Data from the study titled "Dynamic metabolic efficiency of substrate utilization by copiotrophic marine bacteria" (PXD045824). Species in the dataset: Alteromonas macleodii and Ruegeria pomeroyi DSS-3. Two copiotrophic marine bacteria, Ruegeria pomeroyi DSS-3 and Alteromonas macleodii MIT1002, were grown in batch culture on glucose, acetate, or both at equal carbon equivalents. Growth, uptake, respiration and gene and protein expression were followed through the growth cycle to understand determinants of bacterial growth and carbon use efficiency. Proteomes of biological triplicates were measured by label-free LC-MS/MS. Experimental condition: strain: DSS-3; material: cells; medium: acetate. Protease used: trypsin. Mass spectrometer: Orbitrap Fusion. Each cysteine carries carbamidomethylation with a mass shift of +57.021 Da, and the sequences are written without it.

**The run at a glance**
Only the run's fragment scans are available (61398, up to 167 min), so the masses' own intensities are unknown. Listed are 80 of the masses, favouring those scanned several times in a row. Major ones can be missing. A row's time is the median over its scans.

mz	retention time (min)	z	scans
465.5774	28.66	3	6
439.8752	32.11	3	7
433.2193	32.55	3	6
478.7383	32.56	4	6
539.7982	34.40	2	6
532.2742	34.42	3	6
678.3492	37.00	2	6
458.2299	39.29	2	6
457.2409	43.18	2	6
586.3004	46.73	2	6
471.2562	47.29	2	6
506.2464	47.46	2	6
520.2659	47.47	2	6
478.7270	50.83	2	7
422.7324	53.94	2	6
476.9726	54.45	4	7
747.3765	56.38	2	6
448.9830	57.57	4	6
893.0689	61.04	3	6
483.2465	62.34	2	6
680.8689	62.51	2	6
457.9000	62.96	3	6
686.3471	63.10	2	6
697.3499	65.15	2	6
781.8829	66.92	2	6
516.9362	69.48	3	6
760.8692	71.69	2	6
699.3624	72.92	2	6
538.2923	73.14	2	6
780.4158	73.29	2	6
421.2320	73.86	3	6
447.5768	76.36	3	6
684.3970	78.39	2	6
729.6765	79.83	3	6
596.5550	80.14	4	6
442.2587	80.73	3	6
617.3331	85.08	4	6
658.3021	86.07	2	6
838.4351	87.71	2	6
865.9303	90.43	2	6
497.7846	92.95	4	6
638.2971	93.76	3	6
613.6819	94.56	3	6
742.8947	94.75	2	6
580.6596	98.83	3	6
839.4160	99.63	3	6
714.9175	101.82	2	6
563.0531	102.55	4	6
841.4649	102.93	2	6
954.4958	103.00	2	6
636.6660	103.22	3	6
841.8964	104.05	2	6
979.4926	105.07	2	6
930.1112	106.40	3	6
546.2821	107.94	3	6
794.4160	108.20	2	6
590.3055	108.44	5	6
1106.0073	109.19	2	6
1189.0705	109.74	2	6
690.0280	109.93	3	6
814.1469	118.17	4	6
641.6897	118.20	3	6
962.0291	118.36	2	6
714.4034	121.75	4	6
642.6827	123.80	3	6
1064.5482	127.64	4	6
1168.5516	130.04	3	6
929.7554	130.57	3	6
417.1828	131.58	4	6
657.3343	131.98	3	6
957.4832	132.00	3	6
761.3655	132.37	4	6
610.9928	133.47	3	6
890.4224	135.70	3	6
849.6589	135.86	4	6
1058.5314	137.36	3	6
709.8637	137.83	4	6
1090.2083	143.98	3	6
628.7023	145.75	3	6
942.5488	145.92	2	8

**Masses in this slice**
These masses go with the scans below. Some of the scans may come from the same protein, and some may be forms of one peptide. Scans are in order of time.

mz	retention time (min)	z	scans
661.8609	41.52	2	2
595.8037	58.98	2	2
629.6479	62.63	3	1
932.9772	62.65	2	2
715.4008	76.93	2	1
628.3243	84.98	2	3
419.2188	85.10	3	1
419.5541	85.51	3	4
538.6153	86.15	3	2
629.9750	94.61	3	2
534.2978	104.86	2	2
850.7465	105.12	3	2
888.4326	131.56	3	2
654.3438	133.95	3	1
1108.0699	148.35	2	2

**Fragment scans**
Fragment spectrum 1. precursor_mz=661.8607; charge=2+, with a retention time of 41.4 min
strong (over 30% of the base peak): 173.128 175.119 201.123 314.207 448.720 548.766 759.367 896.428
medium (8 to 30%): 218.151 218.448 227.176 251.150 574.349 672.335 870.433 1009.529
Interpreted peaks: y7 at 759.37; y8 at 896.43; b2 at 201.12; b3 at 314.21; y8 2+ at 448.72; y1 at 175.12; a2 at 173.13; y9 at 1009.53; y6 at 672.34; internal IH at 251.15; internal LI at 227.18
Call: SLIIHSASTTHR
ID confidence: 99%
Runners-up: none in contention
Protein: O-acetylhomoserine aminocarboxypropyltransferase (SPO1431, Q5LTI3)

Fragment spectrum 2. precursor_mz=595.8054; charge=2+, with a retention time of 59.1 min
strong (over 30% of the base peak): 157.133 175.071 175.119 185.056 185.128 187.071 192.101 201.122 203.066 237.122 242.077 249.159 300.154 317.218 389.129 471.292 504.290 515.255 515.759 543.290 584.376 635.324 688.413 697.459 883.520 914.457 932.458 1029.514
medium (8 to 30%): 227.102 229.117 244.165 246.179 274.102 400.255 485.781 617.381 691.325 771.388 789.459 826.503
Interpreted peaks: y9 at 914.46; a2 at 249.16; y2 at 246.18
Call: IYGPENAAEVK
ID confidence: 60%
Runners-up: none in contention
Protein: Peptidase, M23/M37 family (SPO3170, Q5LNN3), if the peptide is right

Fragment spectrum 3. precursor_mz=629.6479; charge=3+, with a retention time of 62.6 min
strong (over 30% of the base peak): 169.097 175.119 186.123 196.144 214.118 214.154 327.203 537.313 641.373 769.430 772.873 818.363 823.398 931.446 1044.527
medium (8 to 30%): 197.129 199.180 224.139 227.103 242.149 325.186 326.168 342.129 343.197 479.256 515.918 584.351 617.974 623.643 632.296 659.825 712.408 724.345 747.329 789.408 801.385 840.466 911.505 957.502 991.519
Interpreted peaks: y15 2+ at 772.87; internal NV-CO at 186.12; y16 2+ at 823.40; internal NV at 214.12; y1 at 175.12; a2 at 214.15; y8 at 769.43; y6 at 641.37; y13 2+ at 659.83; b2-H2O at 224.14; p-H2O 3+ at 623.64; y5 at 584.35; y9 at 840.47; b2 at 242.15; b3-H2O at 325.19; b3-NH3 at 326.17; y14 2+ at 724.35; internal PE at 227.10; b3 at 343.20; y10 at 911.51; y7 at 712.41
Call: QLTPEQQEAAGAGPNVVR, carrying a sodium ion in place of a proton (+21.982 Da) at an undetermined site
ID confidence: 90%
Runners-up: none in contention
Protein: O-acetylhomoserine aminocarboxypropyltransferase (SPO1431, Q5LTI3)

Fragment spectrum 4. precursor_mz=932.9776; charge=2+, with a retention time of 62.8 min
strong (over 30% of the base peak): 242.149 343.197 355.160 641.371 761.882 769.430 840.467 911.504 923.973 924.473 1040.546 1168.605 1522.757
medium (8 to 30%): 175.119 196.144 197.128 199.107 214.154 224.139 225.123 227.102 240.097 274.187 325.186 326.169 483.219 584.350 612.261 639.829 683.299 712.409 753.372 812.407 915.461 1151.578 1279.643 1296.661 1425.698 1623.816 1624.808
Against scan 3, this peptide measures about 21.98 Da lighter. Shared peaks include that scan's b3, y1, y5, y6, y7, y8, y9 and y10. Shifted by that mass, divided by the ion's charge: scan 3's y15 2+ to 761.88, y16 2+ to 812.41.
Interpreted peaks: y15 at 1522.76; y8 at 769.43; y10 at 911.50; y6 at 641.37; y9 at 840.47; internal PEQ at 355.16; b2 at 242.15; y11 at 1040.55; p-H2O 2+ isotope at 924.47; y12 at 1168.61; b3 at 343.20; y15 2+ at 761.88; p-H2O 2+ at 923.97; internal PE at 227.10; a2 at 214.15; y1 at 175.12; y13 at 1296.66; b3-H2O at 325.19; b3-NH3 at 326.17; internal PEQQ at 483.22; y16 isotope at 1624.81; b2-NH3 at 225.12; internal PEQQE at 612.26; y16 at 1623.82; y5 at 584.35; y7 at 712.41; internal TP at 199.11; b2-H2O at 224.14; y16 2+ at 812.41; y2 at 274.19; y15-NH3 2+ at 753.37; y13-NH3 at 1279.64; y14 at 1425.70; y13-H2O 2+ at 639.83; y12-NH3 at 1151.58; internal PEQQEA at 683.30
Call: QLTPEQQEAAGAGPNVVR
ID confidence: 99%
Runners-up: none in contention
Protein: O-acetylhomoserine aminocarboxypropyltransferase (SPO1431, Q5LTI3)

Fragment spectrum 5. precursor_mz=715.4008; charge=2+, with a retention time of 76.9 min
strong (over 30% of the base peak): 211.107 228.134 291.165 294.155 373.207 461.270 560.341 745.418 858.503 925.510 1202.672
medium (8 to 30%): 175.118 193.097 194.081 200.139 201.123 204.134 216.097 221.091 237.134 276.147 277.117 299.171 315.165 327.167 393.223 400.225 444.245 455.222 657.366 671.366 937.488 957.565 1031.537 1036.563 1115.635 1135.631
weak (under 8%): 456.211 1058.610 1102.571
Interpreted peaks: b2 at 228.13; y13 at 1202.67; y8 at 745.42; y9 at 858.50; y5 at 461.27; y3 at 291.17; b2-NH3 at 211.11; y6 at 560.34; y12 at 1115.64; internal QS at 216.10; y2 at 204.13; y7-NH3 at 671.37; y10 at 957.57; b3 at 315.17; internal LGQ at 299.17; y5-NH3 at 444.25; internal TV at 201.12; a2 at 200.14; b5-H2O at 455.22; b5-NH3 at 456.21; y11 at 1058.61
Call: VQSGTVLGQVGISGK
ID confidence: 99%
Runners-up: none in contention
Protein: Peptidase, M23/M37 family (SPO3170, Q5LNN3)
Apparently also in the isolation window: GVHVVTVNEYLAK [z=2] - b3 at 294.16; b4 at 393.22; y9 at 1036.56; y10 at 1135.63

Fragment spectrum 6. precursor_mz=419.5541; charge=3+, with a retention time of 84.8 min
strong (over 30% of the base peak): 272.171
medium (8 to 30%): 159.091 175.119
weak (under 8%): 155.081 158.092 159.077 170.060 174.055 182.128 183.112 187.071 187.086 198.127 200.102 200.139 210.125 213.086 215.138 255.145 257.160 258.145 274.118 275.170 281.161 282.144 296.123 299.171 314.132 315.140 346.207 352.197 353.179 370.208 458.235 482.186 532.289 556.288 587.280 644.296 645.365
Interpreted peaks: y2 at 272.17; y1 at 175.12; immonium W at 159.09; y2-NH3 at 255.15; b4-H2O at 352.20; internal DP at 213.09; b3-NH3 at 282.14; y5 at 587.28; b2-H2O at 210.13; a2 at 200.14; b4 at 370.21; b3 at 299.17; y1-NH3 at 158.09; y4 at 458.24; b3-H2O at 281.16; internal AD at 187.07; b4-NH3 at 353.18; internal AD-CO at 159.08; b5 at 556.29
Call: QVAAWLEADPR picked at isotope +1
ID confidence: 99%
Runners-up: none in contention
Protein: O-acetylhomoserine aminocarboxypropyltransferase (SPO1431, Q5LTI3)

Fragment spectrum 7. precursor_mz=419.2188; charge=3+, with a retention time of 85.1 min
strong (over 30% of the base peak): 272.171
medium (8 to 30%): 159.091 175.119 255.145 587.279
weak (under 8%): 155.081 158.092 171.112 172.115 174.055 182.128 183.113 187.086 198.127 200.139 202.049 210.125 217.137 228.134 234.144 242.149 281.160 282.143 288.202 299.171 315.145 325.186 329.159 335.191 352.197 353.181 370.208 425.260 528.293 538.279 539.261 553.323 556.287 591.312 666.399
Interpreted peaks: y2 at 272.17; y1 at 175.12; immonium W at 159.09; y2-NH3 at 255.15; y5 at 587.28; b4-H2O at 352.20; b4 at 370.21; b3 at 299.17; b3-NH3 at 282.14; a2 at 200.14; y1-NH3 at 158.09; b5-NH3 at 539.26; internal VAA at 242.15; a5 at 528.29; b5 at 556.29; b3-H2O at 281.16; internal VA at 171.11; b2-H2O at 210.13; internal AAW at 329.16; b2 at 228.13; b4-NH3 at 353.18; b5-H2O at 538.28
Call: QVAAWLEADPR
ID confidence: 99%
Runners-up: none in contention
Protein: O-acetylhomoserine aminocarboxypropyltransferase (SPO1431, Q5LTI3)

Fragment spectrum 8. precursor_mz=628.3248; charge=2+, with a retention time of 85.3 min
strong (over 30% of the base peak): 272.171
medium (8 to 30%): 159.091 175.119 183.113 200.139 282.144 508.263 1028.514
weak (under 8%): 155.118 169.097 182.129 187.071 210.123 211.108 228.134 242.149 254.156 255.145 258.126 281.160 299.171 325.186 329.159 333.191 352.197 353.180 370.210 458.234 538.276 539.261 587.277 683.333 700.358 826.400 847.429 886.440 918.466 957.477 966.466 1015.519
The same neutral mass as scan 7, at another charge and at about the same time. Recurring here: scan 7's b2, b3, b4, y1, y2 and y5.
Interpreted peaks: y2 at 272.17; a2 at 200.14; immonium W at 159.09; y1 at 175.12; b3-NH3 at 282.14; y9 at 1028.51; y6 at 700.36; y7 at 886.44; b9-H2O at 966.47; b2 at 228.13; b4-H2O at 352.20; y2-NH3 at 255.15; b4-NH3 at 353.18; b3 at 299.17; y5 at 587.28; b3-H2O at 281.16; y8 at 957.48; b5-NH3 at 539.26; b2-H2O at 210.12; internal AAW at 329.16; y6-NH3 at 683.33; b5-H2O at 538.28; b4 at 370.21; internal AD at 187.07; b2-NH3 at 211.11; y4 at 458.23; internal VAA at 242.15
Call: QVAAWLEADPR
ID confidence: 99%
Runners-up: none in contention
Protein: O-acetylhomoserine aminocarboxypropyltransferase (SPO1431, Q5LTI3)

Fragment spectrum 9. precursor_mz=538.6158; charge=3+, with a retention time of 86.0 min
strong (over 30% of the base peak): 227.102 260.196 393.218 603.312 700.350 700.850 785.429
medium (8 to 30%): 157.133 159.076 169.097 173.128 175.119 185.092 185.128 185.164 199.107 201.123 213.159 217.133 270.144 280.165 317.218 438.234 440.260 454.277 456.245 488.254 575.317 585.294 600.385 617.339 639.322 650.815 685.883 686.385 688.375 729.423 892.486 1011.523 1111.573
Interpreted peaks: y7 at 785.43; y7 2+ at 393.22; y2 at 260.20; b6 at 603.31; internal PE at 227.10; y6 at 688.38; y4 at 454.28; y5 at 617.34; y11 2+ at 585.29; y9 at 1011.52; internal PSLSA at 456.25; internal SL-CO at 173.13; internal PE-CO at 199.11; internal AP at 169.10; internal SL at 201.12; internal SA at 159.08; a2 at 217.13; y3 at 317.22; internal PAYHGL at 639.32; internal PS at 185.09; a6 at 575.32
Call: FPSLSAPEPAYHGLK
ID confidence: 99%
Runners-up: none in contention
Protein: O-acetylhomoserine aminocarboxypropyltransferase (SPO1431, Q5LTI3)

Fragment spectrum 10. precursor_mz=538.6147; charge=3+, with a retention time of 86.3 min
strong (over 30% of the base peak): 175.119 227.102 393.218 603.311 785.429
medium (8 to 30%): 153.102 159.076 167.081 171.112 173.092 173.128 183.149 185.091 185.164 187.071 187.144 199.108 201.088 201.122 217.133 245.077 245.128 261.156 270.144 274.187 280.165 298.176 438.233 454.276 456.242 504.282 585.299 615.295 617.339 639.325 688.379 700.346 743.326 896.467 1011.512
Same precursor as scan 9 and at about the same time. The peaks in common include that scan's b6, y4, y5, y6, y7, y7 2+ and y11 2+.
Interpreted peaks: y7 at 785.43; y7 2+ at 393.22; b6 at 603.31; y5 at 617.34; y4 at 454.28; y11 2+ at 585.30; y6 at 688.38; a2 at 217.13; internal PSL-H2O at 280.17; internal PSLSA at 456.24; internal PSL at 298.18; internal PAYHGL at 639.33; b2 at 245.13; y8-H2O at 896.47
Call: FPSLSAPEPAYHGLK
ID confidence: 99%
Runners-up: none in contention
Protein: O-acetylhomoserine aminocarboxypropyltransferase (SPO1431, Q5LTI3)

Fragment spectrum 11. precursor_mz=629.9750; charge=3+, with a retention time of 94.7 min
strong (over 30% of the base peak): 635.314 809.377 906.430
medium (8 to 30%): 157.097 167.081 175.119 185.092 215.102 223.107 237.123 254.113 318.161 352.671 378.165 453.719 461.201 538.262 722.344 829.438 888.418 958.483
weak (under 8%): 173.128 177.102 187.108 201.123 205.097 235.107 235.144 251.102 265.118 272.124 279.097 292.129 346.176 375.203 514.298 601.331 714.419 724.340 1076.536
Interpreted peaks: y8 at 906.43; y5 at 635.31; y7 at 809.38; y6 at 722.34; y8 2+ at 453.72; y1 at 175.12; b3 at 378.17; internal PSS-H2O at 254.11; internal PYAE at 461.20; internal PS at 185.09; y4 at 538.26; internal PS-CO at 157.10; y5 2+ at 318.16; b2 at 215.10; y6-H2O 2+ at 352.67; internal PS-H2O at 167.08; y8-H2O at 888.42; internal TY-CO at 237.12; internal PSS at 272.12; internal YAG at 292.13; internal DY at 279.10; y3 at 375.20; y10 at 1076.54; internal DY-CO at 251.10; internal VT at 201.12; a2 at 187.11; internal TY at 265.12; internal VT-CO at 173.13; internal YA at 235.11
Call: VDYVTYAGLPSSPYAER
ID confidence: 99%
Runners-up: none in contention
Protein: O-acetylhomoserine aminocarboxypropyltransferase (SPO1431, Q5LTI3)

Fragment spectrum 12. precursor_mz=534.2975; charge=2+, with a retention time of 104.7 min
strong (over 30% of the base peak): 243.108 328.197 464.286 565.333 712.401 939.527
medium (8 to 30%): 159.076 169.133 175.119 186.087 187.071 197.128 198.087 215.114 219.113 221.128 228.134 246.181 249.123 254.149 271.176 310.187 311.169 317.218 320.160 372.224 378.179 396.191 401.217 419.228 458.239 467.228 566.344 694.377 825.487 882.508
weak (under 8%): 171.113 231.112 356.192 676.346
Interpreted peaks: y6 at 712.40; y5 at 565.33; y9 at 939.53; a5 at 328.20; b4 at 243.11; y4 at 464.29; y3 at 317.22; internal FTFA at 467.23; y2 at 246.18; internal TFA at 320.16; b3 at 186.09; internal GGL at 228.13; internal FT at 249.12; a4 at 215.11; internal FTF-H2O at 378.18; y8 at 882.51; y7 at 825.49; internal FTF at 396.19; internal GLFT at 419.23; internal FT-CO at 221.13; internal FA at 219.11; internal GL at 171.11; b5 at 356.19; internal FT-H2O at 231.11
Call: GAGGLFTFAVK
ID confidence: 99%
Runners-up: none in contention
Protein: O-acetylhomoserine aminocarboxypropyltransferase (SPO1431, Q5LTI3)

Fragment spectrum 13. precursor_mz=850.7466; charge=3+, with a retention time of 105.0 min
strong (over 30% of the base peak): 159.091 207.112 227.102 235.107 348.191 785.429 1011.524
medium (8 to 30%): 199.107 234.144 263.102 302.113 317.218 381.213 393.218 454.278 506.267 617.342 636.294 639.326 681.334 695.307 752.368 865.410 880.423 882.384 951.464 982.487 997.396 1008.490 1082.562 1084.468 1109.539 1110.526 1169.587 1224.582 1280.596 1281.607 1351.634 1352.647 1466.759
Relative to scan 9, this peptide measures about 936.39 Da heavier. Recurring here: scan 9's y3, y4, y5, y7, y7 2+ and y9.
Interpreted peaks: y7 at 785.43; y9 at 1011.52; a2 at 235.11; immonium W at 159.09; internal PE at 227.10; internal PE-CO at 199.11; y4 at 454.28; y9 2+ at 506.27; b2 at 263.10; y7 2+ at 393.22; y14 at 1466.76; b9 at 1084.47; y11 at 1169.59; y10 at 1082.56; y3 at 317.22; internal PAYHGL at 639.33; y5 at 617.34; internal DW at 302.11
Call: FDWSASDKFPSLSAPEPAYHGLK
ID confidence: 90%
Runners-up: none in contention
Protein: O-acetylhomoserine aminocarboxypropyltransferase (SPO1431, Q5LTI3)
Apparently also in the isolation window: SFLAGNTGAQAGGWFSK [z=2] - y2 at 234.14; b3 at 348.19; y3 at 381.21; y6 at 681.33; y7 at 752.37; y9 at 951.46; y10 at 1008.49; y11 at 1109.54; y13 at 1280.60; y14 at 1351.63

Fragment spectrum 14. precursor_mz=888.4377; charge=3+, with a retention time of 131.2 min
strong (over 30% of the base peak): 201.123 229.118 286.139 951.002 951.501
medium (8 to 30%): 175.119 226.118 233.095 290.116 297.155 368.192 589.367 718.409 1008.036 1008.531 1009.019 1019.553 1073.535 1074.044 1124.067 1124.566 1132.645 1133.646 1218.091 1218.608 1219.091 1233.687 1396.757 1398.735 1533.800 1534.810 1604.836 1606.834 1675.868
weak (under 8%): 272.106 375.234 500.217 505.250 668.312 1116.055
Interpreted peaks: a2 at 201.12; b3 at 286.14; y17 2+ isotope at 951.50; b2 at 229.12; y17 2+ at 951.00; y20 2+ isotope at 1124.57; y11 at 1233.69; y12 at 1396.76; y13 isotope at 1534.81; y13 at 1533.80; y9 at 1019.55; y6 at 718.41; y14 at 1604.84; y5 at 589.37; internal PQ at 226.12; internal PQA at 297.16; y1 at 175.12; y18 2+ isotope at 1008.53; y20 2+ at 1124.07; internal GMT at 290.12; y19 2+ isotope at 1074.04; y10 isotope at 1133.65; y10 at 1132.65; internal PQAA at 368.19; y18 2+ at 1008.04; y22 2+ at 1218.09; y15 at 1675.87; internal MT at 233.10; y19 2+ at 1073.54; internal PQAAH at 505.25; b5-H2O at 500.22; internal GMT-H2O at 272.11; internal PQAAHY at 668.31; y3 at 375.23
Call: DLGMTMNPQAAHYTLMGIETLSLR
ID confidence: 99%
Runners-up: none in contention
Protein: O-acetylhomoserine aminocarboxypropyltransferase (SPO1431, Q5LTI3)

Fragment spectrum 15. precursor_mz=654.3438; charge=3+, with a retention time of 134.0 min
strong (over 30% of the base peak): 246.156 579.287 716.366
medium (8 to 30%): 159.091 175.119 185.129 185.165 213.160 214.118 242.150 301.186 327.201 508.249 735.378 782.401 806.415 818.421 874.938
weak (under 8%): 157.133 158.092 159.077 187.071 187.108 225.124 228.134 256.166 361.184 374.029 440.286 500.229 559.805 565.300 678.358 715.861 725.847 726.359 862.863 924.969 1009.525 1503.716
Interpreted peaks: y2 at 246.16; y7 at 716.37; y16 2+ at 874.94; a2 at 185.17; y1 at 175.12; b2 at 213.16; y14 2+ at 782.40; internal AL at 185.13; b3 at 327.20; internal VN at 214.12; b9 at 1009.53; internal AL-CO at 157.13; b13 2+ at 715.86; y1-NH3 at 158.09; y3 at 361.18; y13 2+ at 725.85; internal DA-CO at 159.08; internal DA at 187.07; internal NL at 228.13
Call: LVNALEIFSHVANLGDAR plus a sodium ion in place of a proton (+21.982 Da), site not determined
ID confidence: 90%
Runners-up: none in contention
Protein: O-acetylhomoserine aminocarboxypropyltransferase (SPO1431, Q5LTI3)

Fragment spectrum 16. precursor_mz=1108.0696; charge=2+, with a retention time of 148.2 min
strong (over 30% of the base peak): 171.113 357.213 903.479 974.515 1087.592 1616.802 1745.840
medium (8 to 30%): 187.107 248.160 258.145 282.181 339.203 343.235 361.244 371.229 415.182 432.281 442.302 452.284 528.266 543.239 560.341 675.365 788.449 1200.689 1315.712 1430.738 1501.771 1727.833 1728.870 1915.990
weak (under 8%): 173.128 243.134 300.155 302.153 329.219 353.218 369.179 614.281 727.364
Interpreted peaks: y9 at 974.52; y16 at 1745.84; b4 at 357.21; y15 at 1616.80; y10 at 1087.59; y8 at 903.48; internal IG at 171.11; y14 at 1501.77; y13 at 1430.74; y5 at 560.34; y6 at 675.37; internal SIG at 258.15; y2 at 248.16; internal SIGI at 371.23; y7 at 788.45; y4 at 432.28; y11 at 1200.69; y3 at 361.24; y12 at 1315.71; y16-H2O at 1727.83; b4-H2O at 339.20; b5-H2O at 452.28; internal GIED at 415.18; y3-H2O at 343.24; b3-H2O at 282.18; b2 at 187.11; internal GIE at 300.16; internal IE at 243.13; a4 at 329.22
Call: VSIGIEDADDLIADLDQALTK
ID confidence: 99%
Runners-up: none in contention
Protein: O-acetylhomoserine aminocarboxypropyltransferase (SPO1431, Q5LTI3)

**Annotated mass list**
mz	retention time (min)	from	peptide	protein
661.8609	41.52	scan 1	SLIIHSASTTHR	O-acetylhomoserine aminocarboxypropyltransferase (Q5LTI3)
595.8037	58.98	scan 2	IYGPENAAEVK (uncertain)	Peptidase, M23/M37 family (Q5LNN3), if the peptide is right
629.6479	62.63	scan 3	QLTPEQQEAAGAGPNVVR with a sodium ion in place of a proton (+21.982 Da) (unlocalised)	O-acetylhomoserine aminocarboxypropyltransferase (Q5LTI3)
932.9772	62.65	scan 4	QLTPEQQEAAGAGPNVVR	O-acetylhomoserine aminocarboxypropyltransferase (Q5LTI3)
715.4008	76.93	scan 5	VQSGTVLGQVGISGK	Peptidase, M23/M37 family (Q5LNN3)
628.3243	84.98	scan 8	QVAAWLEADPR	O-acetylhomoserine aminocarboxypropyltransferase (Q5LTI3)
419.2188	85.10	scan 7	QVAAWLEADPR	O-acetylhomoserine aminocarboxypropyltransferase (Q5LTI3)
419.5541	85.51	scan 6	QVAAWLEADPR picked at isotope +1	O-acetylhomoserine aminocarboxypropyltransferase (Q5LTI3)
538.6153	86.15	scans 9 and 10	FPSLSAPEPAYHGLK	O-acetylhomoserine aminocarboxypropyltransferase (Q5LTI3)
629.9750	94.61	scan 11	VDYVTYAGLPSSPYAER	O-acetylhomoserine aminocarboxypropyltransferase (Q5LTI3)
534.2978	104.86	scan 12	GAGGLFTFAVK	O-acetylhomoserine aminocarboxypropyltransferase (Q5LTI3)
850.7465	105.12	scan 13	FDWSASDKFPSLSAPEPAYHGLK	O-acetylhomoserine aminocarboxypropyltransferase (Q5LTI3)
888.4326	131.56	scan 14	DLGMTMNPQAAHYTLMGIETLSLR	O-acetylhomoserine aminocarboxypropyltransferase (Q5LTI3)
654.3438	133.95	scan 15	LVNALEIFSHVANLGDAR, carrying a sodium ion in place of a proton (+21.982 Da) at an undetermined site	O-acetylhomoserine aminocarboxypropyltransferase (Q5LTI3)
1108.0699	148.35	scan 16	VSIGIEDADDLIADLDQALTK	O-acetylhomoserine aminocarboxypropyltransferase (Q5LTI3)

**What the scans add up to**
- Scans 1, 3, 4, 6, 7, 8, 9, 10, 11, 12, 13, 14, 15 and 16: 10 peptides of O-acetylhomoserine aminocarboxypropyltransferase (SPO1431, Q5LTI3). These scans cover residues 229-251, 272-295, 305-332, 340-350 and 359-427 of its 430 residues.